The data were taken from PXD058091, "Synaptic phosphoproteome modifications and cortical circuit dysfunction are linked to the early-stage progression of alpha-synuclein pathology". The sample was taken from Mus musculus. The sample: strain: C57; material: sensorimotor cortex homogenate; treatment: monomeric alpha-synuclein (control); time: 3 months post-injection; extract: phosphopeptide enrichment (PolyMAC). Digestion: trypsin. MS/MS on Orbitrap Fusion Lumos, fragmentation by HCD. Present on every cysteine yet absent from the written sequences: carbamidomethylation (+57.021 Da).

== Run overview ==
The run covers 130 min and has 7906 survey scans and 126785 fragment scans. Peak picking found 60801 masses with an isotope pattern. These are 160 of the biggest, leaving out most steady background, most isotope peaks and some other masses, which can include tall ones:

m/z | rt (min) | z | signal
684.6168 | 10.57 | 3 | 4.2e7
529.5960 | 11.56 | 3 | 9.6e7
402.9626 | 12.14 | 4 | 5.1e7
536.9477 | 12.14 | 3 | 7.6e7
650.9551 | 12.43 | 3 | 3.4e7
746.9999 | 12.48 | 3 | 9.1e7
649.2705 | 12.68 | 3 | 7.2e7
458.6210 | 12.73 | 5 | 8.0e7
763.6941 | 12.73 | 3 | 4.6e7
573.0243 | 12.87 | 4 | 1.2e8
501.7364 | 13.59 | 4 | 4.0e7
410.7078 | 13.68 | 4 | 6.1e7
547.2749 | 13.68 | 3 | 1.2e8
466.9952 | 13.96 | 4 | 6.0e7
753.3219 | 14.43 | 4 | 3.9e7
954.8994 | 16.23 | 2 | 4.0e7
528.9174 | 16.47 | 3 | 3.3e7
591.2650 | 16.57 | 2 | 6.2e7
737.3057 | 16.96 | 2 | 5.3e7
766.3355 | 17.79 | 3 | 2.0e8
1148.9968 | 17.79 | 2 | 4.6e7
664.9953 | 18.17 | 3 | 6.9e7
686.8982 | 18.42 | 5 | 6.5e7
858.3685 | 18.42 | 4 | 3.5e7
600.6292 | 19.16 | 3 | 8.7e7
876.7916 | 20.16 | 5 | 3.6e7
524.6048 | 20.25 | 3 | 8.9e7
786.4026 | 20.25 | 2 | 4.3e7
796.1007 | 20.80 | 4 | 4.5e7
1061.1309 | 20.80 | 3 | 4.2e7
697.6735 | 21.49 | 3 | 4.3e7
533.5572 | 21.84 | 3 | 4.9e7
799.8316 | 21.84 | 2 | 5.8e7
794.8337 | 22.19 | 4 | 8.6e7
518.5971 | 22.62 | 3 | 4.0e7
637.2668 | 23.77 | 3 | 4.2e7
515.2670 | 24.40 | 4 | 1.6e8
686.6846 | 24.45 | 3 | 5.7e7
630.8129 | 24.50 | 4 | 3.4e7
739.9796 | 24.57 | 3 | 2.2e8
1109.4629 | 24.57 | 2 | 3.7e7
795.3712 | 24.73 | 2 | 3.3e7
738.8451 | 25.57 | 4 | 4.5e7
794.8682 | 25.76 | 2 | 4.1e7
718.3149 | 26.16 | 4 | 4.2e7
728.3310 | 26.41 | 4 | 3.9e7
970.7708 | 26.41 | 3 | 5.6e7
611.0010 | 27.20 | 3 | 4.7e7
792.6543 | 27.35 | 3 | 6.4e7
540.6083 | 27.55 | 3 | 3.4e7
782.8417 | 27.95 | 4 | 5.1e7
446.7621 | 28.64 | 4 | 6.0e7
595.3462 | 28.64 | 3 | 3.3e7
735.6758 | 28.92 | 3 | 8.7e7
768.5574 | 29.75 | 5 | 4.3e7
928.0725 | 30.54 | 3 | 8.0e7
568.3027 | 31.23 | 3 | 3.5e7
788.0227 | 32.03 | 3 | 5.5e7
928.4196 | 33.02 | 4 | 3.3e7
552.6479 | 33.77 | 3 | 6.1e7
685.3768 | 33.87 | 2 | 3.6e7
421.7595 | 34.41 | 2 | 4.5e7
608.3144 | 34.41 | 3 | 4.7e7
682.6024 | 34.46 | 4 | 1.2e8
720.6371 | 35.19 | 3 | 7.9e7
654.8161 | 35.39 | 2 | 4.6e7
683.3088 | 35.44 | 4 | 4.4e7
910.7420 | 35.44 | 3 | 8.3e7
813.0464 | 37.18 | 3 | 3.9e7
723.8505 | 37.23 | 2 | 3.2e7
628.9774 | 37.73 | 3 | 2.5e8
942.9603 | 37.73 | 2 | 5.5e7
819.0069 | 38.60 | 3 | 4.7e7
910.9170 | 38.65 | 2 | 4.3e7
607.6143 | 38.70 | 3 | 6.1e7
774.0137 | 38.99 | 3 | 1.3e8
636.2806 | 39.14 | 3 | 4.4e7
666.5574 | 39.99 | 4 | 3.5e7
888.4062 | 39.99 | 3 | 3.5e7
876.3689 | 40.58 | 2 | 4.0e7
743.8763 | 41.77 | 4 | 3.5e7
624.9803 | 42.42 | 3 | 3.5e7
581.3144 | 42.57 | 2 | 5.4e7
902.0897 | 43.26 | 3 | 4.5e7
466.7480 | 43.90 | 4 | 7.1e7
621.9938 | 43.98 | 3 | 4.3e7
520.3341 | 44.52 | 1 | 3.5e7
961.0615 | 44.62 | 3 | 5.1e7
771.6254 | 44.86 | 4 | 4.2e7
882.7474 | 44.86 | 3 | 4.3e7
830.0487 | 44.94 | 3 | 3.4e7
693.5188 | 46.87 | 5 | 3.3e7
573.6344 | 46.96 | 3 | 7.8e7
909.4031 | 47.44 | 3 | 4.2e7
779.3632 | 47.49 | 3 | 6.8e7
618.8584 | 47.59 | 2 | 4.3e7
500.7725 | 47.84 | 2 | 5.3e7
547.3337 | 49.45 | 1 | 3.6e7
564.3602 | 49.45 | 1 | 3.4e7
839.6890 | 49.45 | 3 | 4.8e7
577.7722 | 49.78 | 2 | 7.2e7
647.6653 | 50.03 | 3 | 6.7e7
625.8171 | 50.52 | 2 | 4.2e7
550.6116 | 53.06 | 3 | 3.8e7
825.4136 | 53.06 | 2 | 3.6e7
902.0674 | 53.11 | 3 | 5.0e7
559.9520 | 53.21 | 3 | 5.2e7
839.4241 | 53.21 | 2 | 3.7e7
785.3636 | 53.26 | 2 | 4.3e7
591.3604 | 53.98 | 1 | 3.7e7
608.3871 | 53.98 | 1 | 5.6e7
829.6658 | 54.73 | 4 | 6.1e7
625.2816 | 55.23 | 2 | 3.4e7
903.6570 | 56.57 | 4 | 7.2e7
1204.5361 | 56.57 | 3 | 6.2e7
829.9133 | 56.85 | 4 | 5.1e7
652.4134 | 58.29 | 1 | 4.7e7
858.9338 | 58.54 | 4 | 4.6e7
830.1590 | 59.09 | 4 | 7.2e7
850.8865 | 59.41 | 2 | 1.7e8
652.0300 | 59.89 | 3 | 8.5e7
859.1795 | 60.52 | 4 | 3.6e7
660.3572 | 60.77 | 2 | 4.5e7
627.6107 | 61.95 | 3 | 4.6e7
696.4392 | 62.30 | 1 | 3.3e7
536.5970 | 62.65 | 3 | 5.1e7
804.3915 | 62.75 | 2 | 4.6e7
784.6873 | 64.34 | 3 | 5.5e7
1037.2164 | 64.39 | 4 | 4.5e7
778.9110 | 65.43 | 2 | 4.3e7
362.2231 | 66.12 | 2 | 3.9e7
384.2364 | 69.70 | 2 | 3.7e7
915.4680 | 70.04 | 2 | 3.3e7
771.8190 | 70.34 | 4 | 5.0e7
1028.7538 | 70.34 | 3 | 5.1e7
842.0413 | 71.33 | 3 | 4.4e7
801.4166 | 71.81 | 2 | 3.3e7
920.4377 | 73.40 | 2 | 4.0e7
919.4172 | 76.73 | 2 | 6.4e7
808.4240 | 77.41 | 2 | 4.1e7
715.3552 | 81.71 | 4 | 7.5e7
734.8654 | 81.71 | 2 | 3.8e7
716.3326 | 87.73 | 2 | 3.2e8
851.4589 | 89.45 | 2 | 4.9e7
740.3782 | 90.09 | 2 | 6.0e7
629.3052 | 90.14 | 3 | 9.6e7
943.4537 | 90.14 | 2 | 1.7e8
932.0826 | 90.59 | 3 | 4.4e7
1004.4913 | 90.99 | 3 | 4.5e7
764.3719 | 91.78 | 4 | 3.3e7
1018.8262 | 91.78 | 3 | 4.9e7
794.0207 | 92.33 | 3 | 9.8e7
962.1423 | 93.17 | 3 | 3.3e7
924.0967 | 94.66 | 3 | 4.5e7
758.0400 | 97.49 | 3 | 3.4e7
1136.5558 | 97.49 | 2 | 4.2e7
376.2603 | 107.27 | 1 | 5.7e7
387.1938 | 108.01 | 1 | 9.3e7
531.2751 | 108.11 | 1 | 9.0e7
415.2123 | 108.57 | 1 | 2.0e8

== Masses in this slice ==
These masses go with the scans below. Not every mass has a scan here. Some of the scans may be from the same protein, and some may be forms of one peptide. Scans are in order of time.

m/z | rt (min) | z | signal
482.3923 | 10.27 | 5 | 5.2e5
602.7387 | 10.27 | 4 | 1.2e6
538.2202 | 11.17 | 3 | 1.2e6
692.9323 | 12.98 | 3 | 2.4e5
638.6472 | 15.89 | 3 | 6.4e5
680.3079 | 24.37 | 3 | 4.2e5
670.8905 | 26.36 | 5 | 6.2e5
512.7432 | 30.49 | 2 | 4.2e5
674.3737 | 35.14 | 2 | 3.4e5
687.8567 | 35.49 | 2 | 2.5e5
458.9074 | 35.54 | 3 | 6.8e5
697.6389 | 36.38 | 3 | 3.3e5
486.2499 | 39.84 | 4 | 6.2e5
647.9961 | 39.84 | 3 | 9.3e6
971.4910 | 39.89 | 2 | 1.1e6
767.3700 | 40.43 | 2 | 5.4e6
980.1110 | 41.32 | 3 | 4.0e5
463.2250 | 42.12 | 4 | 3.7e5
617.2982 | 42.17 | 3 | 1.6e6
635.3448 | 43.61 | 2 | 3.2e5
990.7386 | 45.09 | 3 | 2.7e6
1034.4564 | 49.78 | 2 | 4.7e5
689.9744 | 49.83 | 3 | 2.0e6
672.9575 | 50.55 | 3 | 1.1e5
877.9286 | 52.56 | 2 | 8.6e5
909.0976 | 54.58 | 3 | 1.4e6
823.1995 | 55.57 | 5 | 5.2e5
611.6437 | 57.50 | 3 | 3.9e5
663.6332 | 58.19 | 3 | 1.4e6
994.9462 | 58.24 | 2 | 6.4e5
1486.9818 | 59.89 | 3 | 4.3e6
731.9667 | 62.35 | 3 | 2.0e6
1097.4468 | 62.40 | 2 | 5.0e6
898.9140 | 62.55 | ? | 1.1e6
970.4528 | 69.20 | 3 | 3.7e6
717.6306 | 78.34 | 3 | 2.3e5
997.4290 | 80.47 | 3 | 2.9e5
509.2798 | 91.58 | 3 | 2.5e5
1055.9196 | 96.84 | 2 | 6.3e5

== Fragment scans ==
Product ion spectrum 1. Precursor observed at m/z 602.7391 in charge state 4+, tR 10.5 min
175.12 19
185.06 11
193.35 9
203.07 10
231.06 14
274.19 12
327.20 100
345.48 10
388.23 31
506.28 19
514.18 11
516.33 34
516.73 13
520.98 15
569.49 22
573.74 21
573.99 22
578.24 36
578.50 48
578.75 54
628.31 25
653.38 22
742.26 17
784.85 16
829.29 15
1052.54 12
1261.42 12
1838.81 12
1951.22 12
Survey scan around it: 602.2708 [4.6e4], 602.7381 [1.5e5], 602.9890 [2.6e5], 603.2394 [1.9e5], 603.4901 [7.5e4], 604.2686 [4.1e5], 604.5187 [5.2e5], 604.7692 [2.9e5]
What each peak is:
mz,ion
175.12,y1
274.19,y2
388.23,y3
516.33,y4
653.38,y5
327.20,y5++
506.28,y8++
628.31,y10++
231.06,b2
742.26,b7
784.85,y13-H3PO4++
829.29,b15-H3PO4++
203.07,a2
578.24,precursor-H3PO4++++
578.50,precursor-H3PO4++++ M+1
578.75,precursor-H3PO4++++ M+2
Candidate: DDSHSAEDS[Phospho]EDEKDDHKNVR
Est. probability: 0.85

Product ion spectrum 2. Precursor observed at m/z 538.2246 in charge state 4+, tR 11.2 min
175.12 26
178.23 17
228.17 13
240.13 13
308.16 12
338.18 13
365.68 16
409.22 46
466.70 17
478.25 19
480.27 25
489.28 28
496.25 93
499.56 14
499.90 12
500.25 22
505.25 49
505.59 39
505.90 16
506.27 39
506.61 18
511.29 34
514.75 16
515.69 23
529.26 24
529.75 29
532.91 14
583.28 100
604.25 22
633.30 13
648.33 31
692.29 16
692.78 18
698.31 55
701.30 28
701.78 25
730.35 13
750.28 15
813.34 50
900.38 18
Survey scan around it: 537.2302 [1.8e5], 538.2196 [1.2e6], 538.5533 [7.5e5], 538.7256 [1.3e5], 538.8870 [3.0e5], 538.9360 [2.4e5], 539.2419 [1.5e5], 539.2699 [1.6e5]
What each peak is:
mz,ion
175.12,y1
505.25,y4
633.30,y5
730.35,y6
365.68,y6++
514.75,y9-H2O++
750.28,b13-H2O++
Candidate: SSHCDS[Phospho]PPRSQTPQDTNR
Est. probability: 0.40
Next best: S[Phospho]SHCDSPPRSQTPQDTNR, probability 0.05

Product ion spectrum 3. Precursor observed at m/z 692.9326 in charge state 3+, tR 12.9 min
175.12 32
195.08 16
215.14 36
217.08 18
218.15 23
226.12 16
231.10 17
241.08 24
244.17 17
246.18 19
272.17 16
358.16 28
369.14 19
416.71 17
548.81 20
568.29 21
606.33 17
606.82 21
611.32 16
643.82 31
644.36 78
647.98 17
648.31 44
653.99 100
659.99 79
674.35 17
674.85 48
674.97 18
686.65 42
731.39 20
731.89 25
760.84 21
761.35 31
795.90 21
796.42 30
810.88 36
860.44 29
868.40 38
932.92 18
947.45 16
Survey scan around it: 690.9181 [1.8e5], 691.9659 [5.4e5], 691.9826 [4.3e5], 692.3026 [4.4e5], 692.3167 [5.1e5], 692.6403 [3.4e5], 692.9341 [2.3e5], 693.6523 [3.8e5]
What each peak is:
mz,ion
218.15,y2
416.71,y9++
947.45,y10
Candidate: GTGDCS[Phospho]DEEVDGKADGADAK
Est. probability: 0.35
Next best: GT[Phospho]GDCSDEEVDGKADGADAK, probability 0.25

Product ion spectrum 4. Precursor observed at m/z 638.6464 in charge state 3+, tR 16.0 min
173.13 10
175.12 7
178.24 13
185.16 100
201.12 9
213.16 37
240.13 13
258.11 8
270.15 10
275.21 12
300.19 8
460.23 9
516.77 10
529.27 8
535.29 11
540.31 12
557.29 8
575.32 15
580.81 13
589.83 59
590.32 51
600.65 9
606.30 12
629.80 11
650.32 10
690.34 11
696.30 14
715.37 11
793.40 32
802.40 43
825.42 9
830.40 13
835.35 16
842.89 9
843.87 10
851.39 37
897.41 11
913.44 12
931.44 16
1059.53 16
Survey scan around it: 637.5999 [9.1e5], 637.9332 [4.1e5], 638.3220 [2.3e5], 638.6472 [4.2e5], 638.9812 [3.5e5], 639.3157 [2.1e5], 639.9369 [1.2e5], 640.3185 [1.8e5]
What each peak is:
mz,ion
275.21,y2
575.32,y5
690.34,y6
851.39,y15++
213.16,b2
300.19,b3
830.40,y8-H3PO4
931.44,y9-H3PO4
1059.53,y10-H3PO4
715.37,y13-H3PO4++
802.40,y15-H3PO4++
185.16,a2
173.13,internal IS-CO
201.12,internal IS
258.11,internal EQ
Candidate: VISSIEQKTS[Phospho]ADGNEKK
Est. probability: 0.90
Next best: VISSIEQKT[Phospho]SADGNEKK, probability 0.10

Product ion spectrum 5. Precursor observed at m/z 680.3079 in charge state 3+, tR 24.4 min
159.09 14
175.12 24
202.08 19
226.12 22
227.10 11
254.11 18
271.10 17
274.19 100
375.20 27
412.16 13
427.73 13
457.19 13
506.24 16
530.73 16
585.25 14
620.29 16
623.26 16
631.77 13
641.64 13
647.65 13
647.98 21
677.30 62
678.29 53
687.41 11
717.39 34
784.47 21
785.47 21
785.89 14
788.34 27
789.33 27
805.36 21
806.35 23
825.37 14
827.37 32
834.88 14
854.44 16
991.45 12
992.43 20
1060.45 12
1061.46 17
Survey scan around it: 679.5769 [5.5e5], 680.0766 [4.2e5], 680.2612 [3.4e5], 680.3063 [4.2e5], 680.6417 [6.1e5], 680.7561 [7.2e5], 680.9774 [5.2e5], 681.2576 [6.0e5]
What each peak is:
mz,ion
175.12,y1
274.19,y2
717.39,y6
854.44,y7
427.73,y7++
834.88,y14++
785.89,y14-H3PO4++
827.37,b9-H3PO4
647.65,precursor-H3PO4+++
647.98,precursor-H3PO4+++ M+1
Candidate: SGPESGRSS[Phospho]PYHSQLDVR
Est. probability: 0.60
Next best: SGPESGRS[Phospho]SPYHSQLDVR, probability 0.20; SGPES[Phospho]GRSSPYHSQLDVR, probability 0.10

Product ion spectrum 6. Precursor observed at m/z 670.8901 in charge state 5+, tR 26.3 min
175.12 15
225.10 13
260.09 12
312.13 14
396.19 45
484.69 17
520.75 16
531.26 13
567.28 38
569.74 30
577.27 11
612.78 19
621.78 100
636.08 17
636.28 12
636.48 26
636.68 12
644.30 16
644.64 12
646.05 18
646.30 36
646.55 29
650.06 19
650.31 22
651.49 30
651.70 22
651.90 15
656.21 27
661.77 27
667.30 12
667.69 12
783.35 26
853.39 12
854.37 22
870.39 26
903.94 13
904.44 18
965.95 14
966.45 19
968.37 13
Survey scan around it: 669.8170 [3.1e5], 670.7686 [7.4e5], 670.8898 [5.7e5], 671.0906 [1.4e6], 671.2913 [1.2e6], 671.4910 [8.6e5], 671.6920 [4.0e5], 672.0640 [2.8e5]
What each peak is:
mz,ion
567.28,y5
396.19,y7++
853.39,y15++
965.95,y17++
644.30,y17+++
636.08,y27^5
312.13,b3
656.21,b6-H3PO4
636.28,y27^5 M+1
636.48,y27^5 M+2
636.68,y27^5 M+3
966.45,y17++ M+1
Candidate: SSHCDS[Phospho]PPRSQTPQDTNRAEIDSHSFGEK
Est. probability: 0.40
Next best: SSHCDSPPRSQT[Phospho]PQDTNRAEIDSHSFGEK, probability 0.05

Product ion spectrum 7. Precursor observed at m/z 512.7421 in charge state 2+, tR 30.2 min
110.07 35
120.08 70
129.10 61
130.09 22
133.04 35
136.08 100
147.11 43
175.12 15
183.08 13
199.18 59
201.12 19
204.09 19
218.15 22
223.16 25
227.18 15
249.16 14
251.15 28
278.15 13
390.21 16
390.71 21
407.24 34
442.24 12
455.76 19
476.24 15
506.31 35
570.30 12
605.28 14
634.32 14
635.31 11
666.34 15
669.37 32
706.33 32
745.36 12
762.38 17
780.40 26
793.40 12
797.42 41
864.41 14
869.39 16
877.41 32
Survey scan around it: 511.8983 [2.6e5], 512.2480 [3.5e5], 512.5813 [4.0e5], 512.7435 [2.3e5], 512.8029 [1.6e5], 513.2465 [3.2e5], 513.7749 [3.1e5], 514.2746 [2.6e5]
What each peak is:
mz,ion
147.11,y1
634.32,y5
762.38,y6
877.41,y7
129.10,y1-H2O
130.09,y1-NH3
745.36,y6-NH3
120.08,imm F
133.04,imm C(cam)
Candidate: FDQCVLDK
Est. probability: 0.99

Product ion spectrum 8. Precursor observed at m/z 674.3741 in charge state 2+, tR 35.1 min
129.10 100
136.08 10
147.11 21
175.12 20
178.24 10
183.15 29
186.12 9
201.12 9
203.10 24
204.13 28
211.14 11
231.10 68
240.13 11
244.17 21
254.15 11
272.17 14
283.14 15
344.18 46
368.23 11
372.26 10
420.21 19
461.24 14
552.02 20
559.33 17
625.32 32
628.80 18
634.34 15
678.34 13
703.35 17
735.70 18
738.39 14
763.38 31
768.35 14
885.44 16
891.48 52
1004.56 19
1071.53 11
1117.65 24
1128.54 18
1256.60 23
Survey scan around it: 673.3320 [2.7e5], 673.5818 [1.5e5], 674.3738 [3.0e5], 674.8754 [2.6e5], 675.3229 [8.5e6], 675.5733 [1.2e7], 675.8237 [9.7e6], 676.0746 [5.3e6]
What each peak is:
mz,ion
147.11,y1
204.13,y2
420.21,y4
634.34,y6
763.38,y7
891.48,y8
1004.56,y9
1117.65,y10
559.33,y10++
231.10,b2
344.18,b3
129.10,y1-H2O
186.12,y2-H2O
203.10,a2
201.12,internal IS
Candidate: TELLKETISEGK
Est. probability: 0.99

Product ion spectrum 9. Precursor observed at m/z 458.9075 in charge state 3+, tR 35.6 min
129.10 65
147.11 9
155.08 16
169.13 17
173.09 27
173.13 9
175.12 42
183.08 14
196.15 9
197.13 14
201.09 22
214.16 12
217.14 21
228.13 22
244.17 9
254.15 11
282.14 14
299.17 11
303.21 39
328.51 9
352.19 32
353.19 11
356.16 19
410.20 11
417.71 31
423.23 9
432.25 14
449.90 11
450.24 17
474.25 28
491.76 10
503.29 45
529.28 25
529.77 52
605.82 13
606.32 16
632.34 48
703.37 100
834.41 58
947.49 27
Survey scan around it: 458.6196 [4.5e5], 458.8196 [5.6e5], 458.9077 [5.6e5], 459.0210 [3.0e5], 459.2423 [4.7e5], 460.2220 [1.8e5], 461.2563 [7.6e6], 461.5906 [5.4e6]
What each peak is:
mz,ion
175.12,y1
303.21,y2
432.25,y3
503.29,y4
632.34,y5
703.37,y6
352.19,y6++
834.41,y7
417.71,y7++
947.49,y8
474.25,y8++
201.09,b2
529.28,y9-H2O++
529.77,y9-NH3++
183.08,b2-H2O
282.14,b3-H2O
410.20,b4-H2O
173.09,a2
228.13,internal VQ
299.17,internal AVQ
Candidate: EAVQLMAEAEKR
Est. probability: 0.99

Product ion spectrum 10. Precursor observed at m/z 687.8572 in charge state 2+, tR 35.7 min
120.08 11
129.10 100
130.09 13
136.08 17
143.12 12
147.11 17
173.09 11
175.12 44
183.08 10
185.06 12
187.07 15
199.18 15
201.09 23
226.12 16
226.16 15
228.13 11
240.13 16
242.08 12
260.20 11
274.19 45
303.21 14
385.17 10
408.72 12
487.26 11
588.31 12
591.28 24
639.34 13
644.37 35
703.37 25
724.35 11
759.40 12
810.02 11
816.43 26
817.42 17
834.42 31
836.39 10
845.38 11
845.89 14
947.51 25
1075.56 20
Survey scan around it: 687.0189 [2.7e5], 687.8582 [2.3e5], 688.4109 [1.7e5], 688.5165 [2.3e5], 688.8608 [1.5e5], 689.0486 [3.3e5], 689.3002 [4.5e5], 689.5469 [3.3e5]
Same neutral mass as scan 9, in a different charge state and at about the same time. The peaks in common include scan 9's b2, y1, y2, y6, y7 and y8.
What each peak is:
mz,ion
175.12,y1
303.21,y2
703.37,y6
834.42,y7
947.51,y8
1075.56,y9
201.09,b2
183.08,b2-H2O
173.09,a2
Candidate: EAVQLMAEAEKR
Est. probability: 0.99

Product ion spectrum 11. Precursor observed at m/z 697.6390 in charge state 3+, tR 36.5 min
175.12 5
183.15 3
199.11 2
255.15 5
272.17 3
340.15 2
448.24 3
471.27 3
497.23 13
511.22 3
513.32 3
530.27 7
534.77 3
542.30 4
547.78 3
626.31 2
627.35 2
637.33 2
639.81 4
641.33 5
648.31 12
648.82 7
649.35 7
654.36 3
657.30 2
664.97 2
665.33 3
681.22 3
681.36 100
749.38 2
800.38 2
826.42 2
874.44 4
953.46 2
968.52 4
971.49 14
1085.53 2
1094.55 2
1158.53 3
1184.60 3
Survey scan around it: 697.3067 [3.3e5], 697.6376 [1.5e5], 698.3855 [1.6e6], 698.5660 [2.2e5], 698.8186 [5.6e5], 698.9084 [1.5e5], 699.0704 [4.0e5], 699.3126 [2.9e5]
What each peak is:
mz,ion
175.12,y1
530.27,y5
874.44,y9
971.49,y10
534.77,y11++
511.22,b9-H3PO4++
Candidate: RTS[Phospho]ETSIS[Phospho]PPGSSIGSPNR at M+1
Est. probability: 0.25
Next best: RTSETS[Phospho]IS[Phospho]PPGSSIGSPNR at M+1, probability 0.20; RTSET[Phospho]SIS[Phospho]PPGSSIGSPNR at M+1, probability 0.20; RT[Phospho]SETSIS[Phospho]PPGSSIGSPNR at M+1, probability 0.15

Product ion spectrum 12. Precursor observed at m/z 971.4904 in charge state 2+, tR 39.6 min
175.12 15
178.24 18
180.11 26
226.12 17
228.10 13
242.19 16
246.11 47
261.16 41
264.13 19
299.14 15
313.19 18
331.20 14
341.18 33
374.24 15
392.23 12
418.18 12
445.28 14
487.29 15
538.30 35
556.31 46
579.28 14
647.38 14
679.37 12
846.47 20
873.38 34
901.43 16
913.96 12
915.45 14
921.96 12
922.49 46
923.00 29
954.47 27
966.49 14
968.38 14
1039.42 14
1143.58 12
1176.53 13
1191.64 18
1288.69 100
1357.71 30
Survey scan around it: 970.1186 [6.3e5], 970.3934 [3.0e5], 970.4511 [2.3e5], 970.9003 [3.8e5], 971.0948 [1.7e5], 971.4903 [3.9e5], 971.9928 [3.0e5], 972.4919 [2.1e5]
What each peak is:
mz,ion
261.16,y2
374.24,y3
445.28,y4
647.38,y6
966.49,y9
1191.64,y11
1288.69,y12
246.11,b3
487.29,b5
1357.71,y13-H3PO4
228.10,b3-H2O
341.18,b4-H2O
556.31,b6-H3PO4
242.19,internal LK
Candidate: SGTLKS[Phospho]PPKGFDTTAINK
Est. probability: 0.99

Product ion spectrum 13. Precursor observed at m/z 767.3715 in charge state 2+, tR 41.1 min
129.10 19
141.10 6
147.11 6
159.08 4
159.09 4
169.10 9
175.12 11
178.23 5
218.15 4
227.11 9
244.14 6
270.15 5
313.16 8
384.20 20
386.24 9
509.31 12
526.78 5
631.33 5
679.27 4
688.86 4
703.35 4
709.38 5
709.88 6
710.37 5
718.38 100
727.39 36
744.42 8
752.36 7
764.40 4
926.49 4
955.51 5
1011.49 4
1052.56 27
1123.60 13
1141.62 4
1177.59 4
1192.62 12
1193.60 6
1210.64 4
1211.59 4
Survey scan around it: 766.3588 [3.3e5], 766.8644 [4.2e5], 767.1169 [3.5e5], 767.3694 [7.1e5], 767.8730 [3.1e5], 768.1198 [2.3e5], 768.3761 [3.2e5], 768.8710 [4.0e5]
What each peak is:
mz,ion
175.12,y1
631.33,y5
744.42,y6
955.51,y8
1052.56,y9
526.78,y9++
1123.60,y10
244.14,b2
727.39,y6-NH3
1192.62,y11-H3PO4
227.11,b2-NH3
313.16,b3-H3PO4
384.20,b4-H3PO4
718.38,precursor-H3PO4++
141.10,internal AP-CO
169.10,internal AP
159.09,imm W
Candidate: SRS[Phospho]APPNLWAAQR
Est. probability: 0.90
Next best: S[Phospho]RSAPPNLWAAQR, probability 0.10

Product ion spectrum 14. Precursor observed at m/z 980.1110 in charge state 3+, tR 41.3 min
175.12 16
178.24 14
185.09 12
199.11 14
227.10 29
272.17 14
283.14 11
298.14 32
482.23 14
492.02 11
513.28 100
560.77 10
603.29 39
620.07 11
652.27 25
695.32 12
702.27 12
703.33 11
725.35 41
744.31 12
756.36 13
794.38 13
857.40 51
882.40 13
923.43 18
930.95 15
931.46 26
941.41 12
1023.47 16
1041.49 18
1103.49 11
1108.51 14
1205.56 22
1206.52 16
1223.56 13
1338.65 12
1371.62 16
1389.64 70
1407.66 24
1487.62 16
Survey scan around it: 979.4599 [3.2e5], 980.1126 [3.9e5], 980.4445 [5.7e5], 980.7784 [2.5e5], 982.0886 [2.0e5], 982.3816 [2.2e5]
What each peak is:
mz,ion
175.12,y1
272.17,y2
513.28,y5
725.35,y7
652.27,y12++
1487.62,y14
744.31,y14++
199.11,b2
857.40,b8
1041.49,b10
794.38,y8-H3PO4
923.43,y9-H3PO4
1205.56,y12-H3PO4
603.29,y12-H3PO4++
1389.64,y14-H3PO4
1023.47,b10-H2O
560.77,b11-H2O++
185.09,internal PS
227.10,internal PE
283.14,internal PGQ
298.14,internal EAP
482.23,internal PSPEA
Candidate: TPSKDQEAPSPEALPSPGQES[Phospho]PDGPSPR
Est. probability: 0.90

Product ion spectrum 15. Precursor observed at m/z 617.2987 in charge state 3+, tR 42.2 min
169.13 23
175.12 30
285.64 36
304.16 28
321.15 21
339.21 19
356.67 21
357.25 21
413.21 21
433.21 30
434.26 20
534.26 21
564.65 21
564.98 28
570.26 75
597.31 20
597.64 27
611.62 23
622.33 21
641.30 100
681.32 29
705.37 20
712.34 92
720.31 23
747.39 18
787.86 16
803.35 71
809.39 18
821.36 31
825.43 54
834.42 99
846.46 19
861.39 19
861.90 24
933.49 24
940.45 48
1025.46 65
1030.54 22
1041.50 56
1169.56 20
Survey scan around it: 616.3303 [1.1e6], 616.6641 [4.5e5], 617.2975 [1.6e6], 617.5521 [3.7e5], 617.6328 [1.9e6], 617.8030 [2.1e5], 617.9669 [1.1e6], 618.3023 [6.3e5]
What each peak is:
mz,ion
175.12,y1
304.16,y2
433.21,y3
570.26,y4
285.64,y4++
641.30,y5
321.15,y5++
712.34,y6
356.67,y6++
825.43,y7
413.21,y7++
940.45,y8
1041.50,y9
1169.56,y10
787.86,y13++
861.39,y14++
534.26,b4
681.32,b5
809.39,b6
1025.46,b8
611.62,precursor-NH3+++
861.90,y14++ M+1
Candidate: KFEEFQTDLAAHEER
Est. probability: 0.99

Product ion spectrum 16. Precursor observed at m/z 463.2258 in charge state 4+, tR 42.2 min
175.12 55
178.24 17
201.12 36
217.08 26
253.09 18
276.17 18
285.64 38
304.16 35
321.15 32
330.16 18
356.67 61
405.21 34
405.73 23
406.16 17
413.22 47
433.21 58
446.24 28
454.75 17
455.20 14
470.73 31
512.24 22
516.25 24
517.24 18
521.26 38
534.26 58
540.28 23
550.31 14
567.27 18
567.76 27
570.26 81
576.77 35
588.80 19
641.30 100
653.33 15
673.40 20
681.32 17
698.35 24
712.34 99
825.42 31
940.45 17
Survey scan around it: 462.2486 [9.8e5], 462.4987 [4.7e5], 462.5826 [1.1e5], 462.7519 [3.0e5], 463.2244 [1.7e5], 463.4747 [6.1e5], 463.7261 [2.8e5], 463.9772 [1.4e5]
The same neutral mass as scan 15, in a different charge state and at about the same time. The peaks in common include scan 15's y4++, y5, y5++, y6, y6++, y7, y7++ and y8.
What each peak is:
mz,ion
175.12,y1
304.16,y2
433.21,y3
570.26,y4
285.64,y4++
641.30,y5
321.15,y5++
712.34,y6
356.67,y6++
825.42,y7
413.22,y7++
940.45,y8
470.73,y8++
521.26,y9++
276.17,b2
405.21,b3
534.26,b4
681.32,b5
516.25,b13+++
512.24,y9-H2O++
576.77,y10-NH3++
517.24,b4-NH3
653.33,a5
217.08,internal TD
330.16,internal TDL
406.16,internal FEE
Candidate: KFEEFQTDLAAHEER
Est. probability: 0.99

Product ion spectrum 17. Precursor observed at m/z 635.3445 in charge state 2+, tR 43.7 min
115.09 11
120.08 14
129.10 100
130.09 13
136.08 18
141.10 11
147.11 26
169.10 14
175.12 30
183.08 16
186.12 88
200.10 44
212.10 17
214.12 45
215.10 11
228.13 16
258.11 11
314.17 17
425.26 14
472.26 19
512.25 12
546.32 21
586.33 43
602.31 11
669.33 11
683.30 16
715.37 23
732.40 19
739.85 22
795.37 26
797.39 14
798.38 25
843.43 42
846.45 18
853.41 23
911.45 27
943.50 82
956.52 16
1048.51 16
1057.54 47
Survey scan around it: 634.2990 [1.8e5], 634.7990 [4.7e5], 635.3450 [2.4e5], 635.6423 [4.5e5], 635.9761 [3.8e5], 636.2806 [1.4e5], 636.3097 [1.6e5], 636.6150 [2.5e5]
What each peak is:
mz,ion
175.12,y1
586.33,y6
715.37,y7
843.43,y8
956.52,y9
215.10,b2
314.17,b3
472.26,y5-NH3
Candidate: VDVIQEPGLSGR
Est. probability: 0.99
Apparently also in the isolation window: NVNPNWSVNVK/2 at m/z 635.83, with y1 147.11, b2 214.12, y5 546.32, y6 732.40, y7 846.45, y8 943.50, y9 1057.54

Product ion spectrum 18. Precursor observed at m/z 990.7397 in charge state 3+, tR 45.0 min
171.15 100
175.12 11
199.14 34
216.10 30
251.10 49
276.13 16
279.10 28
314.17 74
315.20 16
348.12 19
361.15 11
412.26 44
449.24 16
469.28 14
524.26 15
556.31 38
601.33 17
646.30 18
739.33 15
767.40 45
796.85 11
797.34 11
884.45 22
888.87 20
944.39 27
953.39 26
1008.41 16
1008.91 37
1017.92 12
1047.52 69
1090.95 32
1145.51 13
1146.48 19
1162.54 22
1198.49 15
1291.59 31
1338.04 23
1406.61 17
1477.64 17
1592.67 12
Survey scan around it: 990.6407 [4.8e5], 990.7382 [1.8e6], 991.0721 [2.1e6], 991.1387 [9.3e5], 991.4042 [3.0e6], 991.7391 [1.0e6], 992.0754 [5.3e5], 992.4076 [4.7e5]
What each peak is:
mz,ion
315.20,y3
412.26,y4
469.28,y5
556.31,y6
884.45,y9
1047.52,y10
524.26,y10++
1162.54,y11
1291.59,y12
646.30,y12++
1406.61,y13
1477.64,y14
739.33,y14++
1592.67,y15
796.85,y15++
199.14,b2
314.17,b3
1145.51,y11-NH3
888.87,y17-H3PO4++
953.39,y18-H3PO4++
1090.95,y20-H3PO4++
1198.49,y22-H3PO4++
171.15,a2
216.10,internal SQ
251.10,internal YS
276.13,internal QF
279.10,internal DY
Candidate: VVDYSQFQES[Phospho]DDADEDYGRDSGPPAK
Est. probability: 0.99

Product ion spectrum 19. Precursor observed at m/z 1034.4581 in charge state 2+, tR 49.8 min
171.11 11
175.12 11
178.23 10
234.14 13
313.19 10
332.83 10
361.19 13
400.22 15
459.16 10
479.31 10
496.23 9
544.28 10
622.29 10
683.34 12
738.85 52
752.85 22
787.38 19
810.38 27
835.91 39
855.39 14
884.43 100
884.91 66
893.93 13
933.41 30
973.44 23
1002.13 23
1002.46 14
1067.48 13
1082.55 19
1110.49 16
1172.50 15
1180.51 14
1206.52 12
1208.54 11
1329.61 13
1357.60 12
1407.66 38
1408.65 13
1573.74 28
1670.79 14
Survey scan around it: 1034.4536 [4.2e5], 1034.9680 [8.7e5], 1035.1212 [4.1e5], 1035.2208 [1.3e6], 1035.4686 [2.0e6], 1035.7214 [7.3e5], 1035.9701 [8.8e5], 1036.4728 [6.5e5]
What each peak is:
mz,ion
175.12,y1
622.29,y5
810.38,y7
973.44,y8
1110.49,y9
1407.66,y12
933.41,y16++
738.85,y13-H3PO4++
1573.74,y14-H3PO4
787.38,y14-H3PO4++
1670.79,y15-H3PO4
835.91,y15-H3PO4++
884.43,y16-H3PO4++
459.16,internal PPPS[Phospho]
Candidate: AMPPPS[Phospho]PSLHYSTLSCSR
Est. probability: 0.99

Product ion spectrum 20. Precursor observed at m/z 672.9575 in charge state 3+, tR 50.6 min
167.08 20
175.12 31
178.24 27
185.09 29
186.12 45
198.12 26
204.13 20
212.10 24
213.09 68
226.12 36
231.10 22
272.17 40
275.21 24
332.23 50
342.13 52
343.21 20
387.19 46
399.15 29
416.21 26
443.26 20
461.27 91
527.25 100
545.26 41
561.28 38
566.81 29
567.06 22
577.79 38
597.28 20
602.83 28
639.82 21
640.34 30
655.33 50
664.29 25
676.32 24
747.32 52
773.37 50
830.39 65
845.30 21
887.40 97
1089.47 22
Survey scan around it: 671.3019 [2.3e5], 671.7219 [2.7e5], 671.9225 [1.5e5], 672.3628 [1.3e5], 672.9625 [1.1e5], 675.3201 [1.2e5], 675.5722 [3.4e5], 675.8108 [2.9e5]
What each peak is:
mz,ion
175.12,y1
272.17,y2
343.21,y3
561.28,y5
676.32,y6
773.37,y7
387.19,y7++
830.39,y8
887.40,y9
577.79,y12++
664.29,b6-H3PO4
845.30,b7-H2O
545.26,b11-H3PO4++
212.10,internal GGP
Candidate: ARSS[Phospho]S[Phospho]LTPGLGGPDSMAPR
Est. probability: 0.30
Next best: ARS[Phospho]SS[Phospho]LTPGLGGPDSMAPR, probability 0.25; ARS[Phospho]S[Phospho]SLTPGLGGPDSMAPR, probability 0.20; ARSSS[Phospho]LT[Phospho]PGLGGPDSMAPR, probability 0.05

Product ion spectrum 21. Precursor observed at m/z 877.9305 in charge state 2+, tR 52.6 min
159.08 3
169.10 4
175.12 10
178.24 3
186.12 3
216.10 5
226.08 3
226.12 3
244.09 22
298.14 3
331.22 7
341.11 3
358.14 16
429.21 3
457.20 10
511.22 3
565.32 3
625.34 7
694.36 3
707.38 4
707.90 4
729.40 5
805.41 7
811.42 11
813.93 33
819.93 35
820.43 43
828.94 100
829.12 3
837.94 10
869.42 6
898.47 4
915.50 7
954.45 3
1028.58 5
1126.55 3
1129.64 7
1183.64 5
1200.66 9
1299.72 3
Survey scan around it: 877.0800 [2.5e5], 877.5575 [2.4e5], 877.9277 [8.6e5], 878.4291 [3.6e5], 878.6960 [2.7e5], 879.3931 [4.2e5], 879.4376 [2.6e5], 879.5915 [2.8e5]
What each peak is:
mz,ion
175.12,y1
331.22,y2
244.09,b2
358.14,b3
457.20,b4
729.40,y6-H3PO4
915.50,y8-H3PO4
1028.58,y9-H3PO4
1129.64,y10-H3PO4
565.32,y10-H3PO4++
1200.66,y11-H3PO4
226.08,b2-H2O
341.11,b3-NH3
511.22,b5-NH3
216.10,a2
828.94,precursor-H3PO4++
869.42,precursor-NH3++
Candidate: NENVATLSVSS[Phospho]LERR
Est. probability: 0.50
Next best: NENVATLSVS[Phospho]SLERR, probability 0.40; NENVATLS[Phospho]VSSLERR, probability 0.05

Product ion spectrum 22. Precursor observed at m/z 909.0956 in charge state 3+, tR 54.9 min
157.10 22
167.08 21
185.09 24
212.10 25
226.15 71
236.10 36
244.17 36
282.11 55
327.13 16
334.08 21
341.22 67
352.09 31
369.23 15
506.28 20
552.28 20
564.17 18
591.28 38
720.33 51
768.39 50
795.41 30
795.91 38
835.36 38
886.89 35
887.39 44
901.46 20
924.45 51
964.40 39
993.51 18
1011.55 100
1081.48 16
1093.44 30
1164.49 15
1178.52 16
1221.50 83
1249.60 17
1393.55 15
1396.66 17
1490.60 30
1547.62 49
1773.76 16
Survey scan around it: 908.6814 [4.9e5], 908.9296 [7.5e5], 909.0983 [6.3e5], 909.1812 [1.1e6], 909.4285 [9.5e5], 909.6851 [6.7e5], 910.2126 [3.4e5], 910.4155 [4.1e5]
What each peak is:
mz,ion
244.17,y2
341.22,y3
795.41,y14++
226.15,y2-H2O
185.09,a2
795.91,y14++ M+1
Candidate: DPTSEGPGPSPNPPSWVRPDNEAPPK
Est. probability: 0.60

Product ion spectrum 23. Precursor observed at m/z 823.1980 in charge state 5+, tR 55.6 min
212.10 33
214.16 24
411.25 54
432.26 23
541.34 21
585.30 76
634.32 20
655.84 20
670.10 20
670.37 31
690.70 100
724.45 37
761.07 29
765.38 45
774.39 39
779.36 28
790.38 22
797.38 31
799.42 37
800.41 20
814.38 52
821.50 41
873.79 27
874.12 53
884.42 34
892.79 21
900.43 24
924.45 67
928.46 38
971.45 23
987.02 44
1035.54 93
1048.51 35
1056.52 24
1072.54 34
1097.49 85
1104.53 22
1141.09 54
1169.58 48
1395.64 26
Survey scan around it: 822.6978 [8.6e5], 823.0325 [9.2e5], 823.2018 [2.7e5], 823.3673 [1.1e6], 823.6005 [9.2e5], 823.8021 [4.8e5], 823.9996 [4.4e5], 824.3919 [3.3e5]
What each peak is:
mz,ion
724.45,y6
821.50,y7
411.25,y7++
987.02,y17++
1035.54,y18++
690.70,y18+++
1141.09,y20++
761.07,y20+++
873.79,y24+++
892.79,y25+++
924.45,b9-H2O
1395.64,b14-H3PO4
212.10,internal GPG
874.12,y24+++ M+1
Candidate: GAVIRQN[Deamidated]SDPT[Phospho]SEGPGPSPNPPSWVRPDNEAPPKVPQR
Est. probability: 0.35
Next best: GAVIRQ[Deamidated]NSDPT[Phospho]SEGPGPSPNPPSWVRPDNEAPPKVPQR, probability 0.10; GAVIRQNSDPTSEGPGPS[Phospho]PNPPSWVRPDNEAPPKVPQR at M+1, probability 0.05

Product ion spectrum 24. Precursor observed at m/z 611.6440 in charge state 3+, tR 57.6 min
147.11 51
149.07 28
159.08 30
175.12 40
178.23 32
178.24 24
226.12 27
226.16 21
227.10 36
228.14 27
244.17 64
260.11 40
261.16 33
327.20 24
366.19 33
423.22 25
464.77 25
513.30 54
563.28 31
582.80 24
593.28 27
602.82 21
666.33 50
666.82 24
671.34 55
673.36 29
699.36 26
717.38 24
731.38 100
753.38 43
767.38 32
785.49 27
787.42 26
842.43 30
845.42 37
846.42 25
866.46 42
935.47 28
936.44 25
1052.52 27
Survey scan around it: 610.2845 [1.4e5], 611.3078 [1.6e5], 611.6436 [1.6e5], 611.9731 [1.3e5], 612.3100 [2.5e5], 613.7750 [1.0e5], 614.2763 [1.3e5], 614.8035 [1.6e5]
What each peak is:
mz,ion
175.12,y1
228.14,b3
731.38,b7
845.42,b8
Candidate: AVGNIFENIDQESLQR
Est. probability: 0.55
Next best: MQLKPM[Oxidation]EINPEMLNK at M+1, probability 0.25

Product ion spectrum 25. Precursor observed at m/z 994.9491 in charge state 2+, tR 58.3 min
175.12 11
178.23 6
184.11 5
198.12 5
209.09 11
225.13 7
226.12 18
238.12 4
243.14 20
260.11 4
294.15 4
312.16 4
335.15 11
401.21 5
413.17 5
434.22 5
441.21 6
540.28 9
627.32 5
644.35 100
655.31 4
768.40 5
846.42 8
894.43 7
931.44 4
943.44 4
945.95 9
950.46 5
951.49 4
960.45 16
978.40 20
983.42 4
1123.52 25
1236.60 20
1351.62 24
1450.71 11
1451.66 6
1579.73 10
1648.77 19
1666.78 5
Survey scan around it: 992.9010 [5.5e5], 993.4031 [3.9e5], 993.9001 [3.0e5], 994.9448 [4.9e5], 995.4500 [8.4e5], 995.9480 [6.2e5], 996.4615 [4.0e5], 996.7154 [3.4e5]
What each peak is:
mz,ion
175.12,y1
335.15,y2
434.22,y3
644.35,y5
846.42,y7
960.45,y8
1123.52,y9
1236.60,y10
1351.62,y11
1450.71,y12
1579.73,y13
243.14,b2
943.44,y8-NH3
1648.77,y14-H3PO4
225.13,b2-H2O
226.12,b2-NH3
312.16,b3-H3PO4
441.21,b4-H3PO4
540.28,b5-H3PO4
655.31,b6-H3PO4
931.44,b8-H3PO4
945.95,precursor-H3PO4++
Candidate: NKS[Phospho]EVDLYNSDPLVCR
Est. probability: 0.99

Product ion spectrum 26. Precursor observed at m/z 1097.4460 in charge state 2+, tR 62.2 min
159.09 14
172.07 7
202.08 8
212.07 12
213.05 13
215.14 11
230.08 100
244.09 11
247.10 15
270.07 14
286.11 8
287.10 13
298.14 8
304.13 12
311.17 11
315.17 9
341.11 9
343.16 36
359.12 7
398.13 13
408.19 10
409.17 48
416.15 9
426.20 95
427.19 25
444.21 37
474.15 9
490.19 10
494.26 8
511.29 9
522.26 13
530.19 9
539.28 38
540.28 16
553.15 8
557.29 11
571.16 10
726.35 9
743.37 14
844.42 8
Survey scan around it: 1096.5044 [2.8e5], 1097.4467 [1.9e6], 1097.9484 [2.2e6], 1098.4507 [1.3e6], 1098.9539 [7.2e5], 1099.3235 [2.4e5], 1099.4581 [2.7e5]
What each peak is:
mz,ion
247.10,y2
304.13,y3
490.19,y5
230.08,b2
343.16,b3
444.21,b4
557.29,b5
743.37,b6
844.42,b7
286.11,y3-H2O
287.10,y3-NH3
530.19,y6-NH3
212.07,b2-H2O
213.05,b2-NH3
426.20,b4-H2O
539.28,b5-H2O
726.35,b6-NH3
202.08,a2
315.17,a3
172.07,internal GN
215.14,internal LT
244.09,internal DQ
359.12,internal QDD
474.15,internal QDDD
159.09,imm W
Candidate: DNLTLWTSDQQDDDGGEGNN
Est. probability: 0.90

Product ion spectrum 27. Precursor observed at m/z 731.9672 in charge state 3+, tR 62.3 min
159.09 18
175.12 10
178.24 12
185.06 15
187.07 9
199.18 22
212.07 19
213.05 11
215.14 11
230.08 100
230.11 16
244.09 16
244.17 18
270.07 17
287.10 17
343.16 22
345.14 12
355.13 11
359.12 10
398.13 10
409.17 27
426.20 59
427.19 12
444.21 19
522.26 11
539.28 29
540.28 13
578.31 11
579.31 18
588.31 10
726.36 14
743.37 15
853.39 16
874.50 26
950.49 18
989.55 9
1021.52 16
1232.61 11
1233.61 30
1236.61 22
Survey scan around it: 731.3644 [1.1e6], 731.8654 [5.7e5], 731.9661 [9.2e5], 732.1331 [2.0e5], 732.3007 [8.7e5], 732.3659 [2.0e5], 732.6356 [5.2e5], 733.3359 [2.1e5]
The same neutral mass as scan 26, in a different charge state and at about the same time. The peaks in common include that scan's b2, b3, b4 and b6.
What each peak is:
mz,ion
230.08,b2
343.16,b3
444.21,b4
743.37,b6
287.10,y3-NH3
212.07,b2-H2O
213.05,b2-NH3
426.20,b4-H2O
427.19,b4-NH3
539.28,b5-H2O
726.36,b6-NH3
187.07,internal GE
215.14,internal LT
244.09,internal DQ
359.12,internal QDD
159.09,imm W
Candidate: DNLTLWTSDQQDDDGGEGNN
Est. probability: 0.60

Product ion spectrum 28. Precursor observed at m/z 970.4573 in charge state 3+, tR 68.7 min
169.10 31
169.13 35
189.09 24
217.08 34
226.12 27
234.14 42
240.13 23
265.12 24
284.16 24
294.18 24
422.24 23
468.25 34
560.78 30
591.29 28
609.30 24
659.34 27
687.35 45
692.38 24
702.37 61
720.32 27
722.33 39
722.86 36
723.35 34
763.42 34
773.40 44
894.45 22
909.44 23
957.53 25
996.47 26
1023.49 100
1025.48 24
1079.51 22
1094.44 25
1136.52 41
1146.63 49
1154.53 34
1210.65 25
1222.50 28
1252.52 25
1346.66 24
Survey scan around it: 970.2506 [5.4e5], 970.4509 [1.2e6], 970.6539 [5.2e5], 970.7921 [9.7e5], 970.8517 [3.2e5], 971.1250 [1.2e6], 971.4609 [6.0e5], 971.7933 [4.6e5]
What each peak is:
mz,ion
234.14,y2
468.25,y4
1094.44,y10
1252.52,y12
189.09,b2
763.42,b7
894.45,b8
1023.49,b9
560.78,b10++
609.30,b11++
687.35,b13++
722.86,b14++
909.44,y9-H3PO4
996.47,y10-H3PO4
1154.53,y12-H3PO4
284.16,b3-H2O
226.12,internal PQ
294.18,internal PPV
422.24,internal PPVGA
722.33,internal PQHVME
Candidate: TSLPQHVMEPPVGAAAAGTSGSS[Phospho]LDSFSK
Est. probability: 0.55
Next best: TSLPQHVMEPPVGAAAAGTSGS[Phospho]SLDSFSK, probability 0.30

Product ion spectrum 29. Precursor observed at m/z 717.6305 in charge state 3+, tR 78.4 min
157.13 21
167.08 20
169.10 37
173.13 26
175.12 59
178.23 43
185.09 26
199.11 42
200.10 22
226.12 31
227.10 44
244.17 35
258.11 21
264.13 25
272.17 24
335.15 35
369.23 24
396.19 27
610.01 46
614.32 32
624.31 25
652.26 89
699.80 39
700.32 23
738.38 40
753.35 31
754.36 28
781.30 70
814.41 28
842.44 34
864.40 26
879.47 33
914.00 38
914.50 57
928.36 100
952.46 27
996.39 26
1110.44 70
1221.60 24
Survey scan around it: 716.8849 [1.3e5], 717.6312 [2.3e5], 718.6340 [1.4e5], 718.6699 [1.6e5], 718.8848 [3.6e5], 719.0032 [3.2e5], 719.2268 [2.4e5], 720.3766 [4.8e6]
What each peak is:
mz,ion
175.12,y1
335.15,y2
652.26,y5
781.30,y6
928.36,y7
624.31,b6
753.35,b7
996.39,b8
1110.44,b9
Candidate: THNSALEY[Phospho]NIFEGMECR
Est. probability: 0.95

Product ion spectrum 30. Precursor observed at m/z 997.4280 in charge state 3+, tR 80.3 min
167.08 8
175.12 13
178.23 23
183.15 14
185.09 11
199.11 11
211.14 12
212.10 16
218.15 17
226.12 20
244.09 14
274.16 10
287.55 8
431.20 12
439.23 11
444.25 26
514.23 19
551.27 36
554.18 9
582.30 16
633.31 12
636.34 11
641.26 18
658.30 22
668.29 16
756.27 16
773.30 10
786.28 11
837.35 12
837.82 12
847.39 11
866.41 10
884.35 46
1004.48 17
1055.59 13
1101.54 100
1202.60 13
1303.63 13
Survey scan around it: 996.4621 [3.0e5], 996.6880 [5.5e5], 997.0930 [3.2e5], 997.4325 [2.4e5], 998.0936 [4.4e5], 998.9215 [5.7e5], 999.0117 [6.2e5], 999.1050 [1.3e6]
What each peak is:
mz,ion
218.15,y2
444.25,y4
1004.48,y9
1101.54,y10
551.27,y10++
1202.60,y11
1303.63,y12
658.30,internal PPFQGM
Candidate: MDSS[Phospho]NTQGIENPGFETTPPFQGMPEAK
Est. probability: 0.25
Next best: MDS[Phospho]SNTQGIENPGFETTPPFQGMPEAK, probability 0.20; MDSSNT[Phospho]QGIENPGFETTPPFQGMPEAK, probability 0.10

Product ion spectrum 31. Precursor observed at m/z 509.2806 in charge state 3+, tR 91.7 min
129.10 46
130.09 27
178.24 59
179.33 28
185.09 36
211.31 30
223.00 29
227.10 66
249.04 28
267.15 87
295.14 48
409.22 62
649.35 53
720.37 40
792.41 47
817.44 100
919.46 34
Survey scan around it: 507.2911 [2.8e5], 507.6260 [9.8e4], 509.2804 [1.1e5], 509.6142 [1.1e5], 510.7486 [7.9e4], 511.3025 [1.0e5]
What each peak is:
mz,ion
649.35,y5
720.37,y6
817.44,y7
409.22,y7++
295.14,b2
129.10,y1-H2O
130.09,y1-NH3
267.15,a2
Candidate: FFVTTLPAFFHAK
Est. probability: 0.90

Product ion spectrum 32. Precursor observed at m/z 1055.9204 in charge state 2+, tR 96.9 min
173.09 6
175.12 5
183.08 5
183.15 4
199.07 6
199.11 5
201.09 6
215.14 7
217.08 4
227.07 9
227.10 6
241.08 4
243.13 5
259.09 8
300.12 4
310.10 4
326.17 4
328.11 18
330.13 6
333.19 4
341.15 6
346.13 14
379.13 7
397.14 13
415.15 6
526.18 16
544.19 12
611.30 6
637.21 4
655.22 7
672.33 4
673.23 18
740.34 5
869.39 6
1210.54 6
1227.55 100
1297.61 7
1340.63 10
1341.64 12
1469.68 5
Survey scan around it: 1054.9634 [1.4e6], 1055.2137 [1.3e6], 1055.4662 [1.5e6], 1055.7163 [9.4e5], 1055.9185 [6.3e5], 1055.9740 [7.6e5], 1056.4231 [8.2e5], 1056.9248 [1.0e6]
What each peak is:
mz,ion
175.12,y1
333.19,y3
611.30,y5
740.34,y6
869.39,y7
1227.55,y10
1340.63,y11
1469.68,y12
346.13,b3
227.07,b2-H2O
328.11,b3-H2O
415.15,b4-H3PO4
544.19,b5-H3PO4
673.23,b6-H3PO4
217.08,a2
215.14,internal EI-CO
241.08,internal EE-H2O
243.13,internal EI
259.09,internal EE
1341.64,y11 M+1
Candidate: [Acetyl]-SDTS[Phospho]EEIPNFEEMFASR
Est. probability: 0.80
Next best: [Acetyl]-S[Phospho]DTSEEIPNFEEMFASR, probability 0.15

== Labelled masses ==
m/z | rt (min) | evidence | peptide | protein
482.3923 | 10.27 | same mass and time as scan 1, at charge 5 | DDSHSAEDS[Phospho]EDEKDDHKNVR | Nucks1
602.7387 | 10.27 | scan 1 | DDSHSAEDS[Phospho]EDEKDDHKNVR | Nucks1
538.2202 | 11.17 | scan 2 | SSHCDS[Phospho]PPRSQTPQDTNR (only a guess) | Bnip3, if the peptide is right
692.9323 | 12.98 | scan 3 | GTGDCS[Phospho]DEEVDGKADGADAK (only a guess) | Myh9, if the peptide is right
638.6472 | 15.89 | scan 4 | VISSIEQKTS[Phospho]ADGNEKK (site uncertain) | Ywhag
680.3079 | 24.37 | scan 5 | SGPESGRSS[Phospho]PYHSQLDVR (site uncertain) | Ablim3
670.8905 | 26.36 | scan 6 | SSHCDS[Phospho]PPRSQTPQDTNRAEIDSHSFGEK (only a guess) | Bnip3, if the peptide is right
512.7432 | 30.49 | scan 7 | FDQCVLDK | Ndufa8
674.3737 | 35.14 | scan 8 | TELLKETISEGK | Mog
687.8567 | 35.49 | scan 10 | EAVQLMAEAEKR | Napb
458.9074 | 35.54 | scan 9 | EAVQLMAEAEKR | Napb
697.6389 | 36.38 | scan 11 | RTS[Phospho]ETSIS[Phospho]PPGSSIGSPNR at M+1 (only a guess) | Ablim3, if the peptide is right
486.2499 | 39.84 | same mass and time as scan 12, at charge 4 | SGTLKS[Phospho]PPKGFDTTAINK | Arhgef7
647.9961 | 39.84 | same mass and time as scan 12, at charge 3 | SGTLKS[Phospho]PPKGFDTTAINK | Arhgef7
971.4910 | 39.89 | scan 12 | SGTLKS[Phospho]PPKGFDTTAINK | Arhgef7
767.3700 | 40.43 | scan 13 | SRS[Phospho]APPNLWAAQR (site uncertain) | Bad
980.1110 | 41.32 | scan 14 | TPSKDQEAPSPEALPSPGQES[Phospho]PDGPSPR | Speg
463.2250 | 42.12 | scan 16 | KFEEFQTDLAAHEER | Sptan1
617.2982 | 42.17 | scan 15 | KFEEFQTDLAAHEER | Sptan1
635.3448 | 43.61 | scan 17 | VDVIQEPGLSGR | Tmx4
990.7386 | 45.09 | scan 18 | VVDYSQFQES[Phospho]DDADEDYGRDSGPPAK | Nucks1
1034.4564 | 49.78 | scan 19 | AMPPPS[Phospho]PSLHYSTLSCSR | Shisa7
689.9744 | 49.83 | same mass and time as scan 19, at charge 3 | AMPPPS[Phospho]PSLHYSTLSCSR | Shisa7
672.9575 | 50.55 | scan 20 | ARSS[Phospho]S[Phospho]LTPGLGGPDSMAPR (site uncertain) | Shisa7
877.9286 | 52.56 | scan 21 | NENVATLSVSS[Phospho]LERR (site uncertain) | Adgrb1
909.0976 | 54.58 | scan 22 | DPTSEGPGPSPNPPSWVRPDNEAPPK (uncertain) | Mink1, if the peptide is right
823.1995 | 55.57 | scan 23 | GAVIRQN[Deamidated]SDPT[Phospho]SEGPGPSPNPPSWVRPDNEAPPKVPQR (only a guess) | Mink1, if the peptide is right
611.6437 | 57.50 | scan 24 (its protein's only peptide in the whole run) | AVGNIFENIDQESLQR (uncertain) | Tcim, if the peptide is right (rests on one peptide)
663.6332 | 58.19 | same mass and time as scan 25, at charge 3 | NKS[Phospho]EVDLYNSDPLVCR | Mgll
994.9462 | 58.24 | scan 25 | NKS[Phospho]EVDLYNSDPLVCR | Mgll
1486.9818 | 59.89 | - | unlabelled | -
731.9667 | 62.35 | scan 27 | DNLTLWTSDQQDDDGGEGNN (uncertain) | Ywhag, if the peptide is right
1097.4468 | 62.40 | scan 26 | DNLTLWTSDQQDDDGGEGNN | Ywhag
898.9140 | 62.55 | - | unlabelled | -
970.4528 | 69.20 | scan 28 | TSLPQHVMEPPVGAAAAGTSGSS[Phospho]LDSFSK (site uncertain) | Prrt3
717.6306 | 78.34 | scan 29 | THNSALEY[Phospho]NIFEGMECR | Dpysl2
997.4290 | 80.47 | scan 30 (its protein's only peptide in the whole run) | MDSS[Phospho]NTQGIENPGFETTPPFQGMPEAK (only a guess) | Vsir, if the peptide is right (rests on one peptide)
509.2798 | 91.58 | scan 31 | FFVTTLPAFFHAK | Tmx4
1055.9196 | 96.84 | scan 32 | [Acetyl]-SDTS[Phospho]EEIPNFEEMFASR (site uncertain) | Ramac

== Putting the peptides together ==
- Scans 1 and 18: 2 peptides of Nuclear ubiquitous casein and cyclin-dependent kinase substrate 1 (Nucks1, Q80XU3). These scans cover residues 10-35 and 71-90 of its 234 residues.
- Scans 4 and 26: 2 peptides of 14-3-3 protein gamma (Ywhag, P61982). These scans cover residues 62-78 and 228-247 of its 247 residues. Scan 27 may belong here too.
- Scans 17 and 31: 2 peptides of Thioredoxin-related transmembrane protein 4 (Tmx4, Q8C0L0). These scans cover residues 87-111 of its 335 residues.
- Scans 19 and 20: 2 peptides of Protein shisa-7 (Shisa7, Q8C3Q5). These scans cover residues 246-264 and 299-316 of its 558 residues.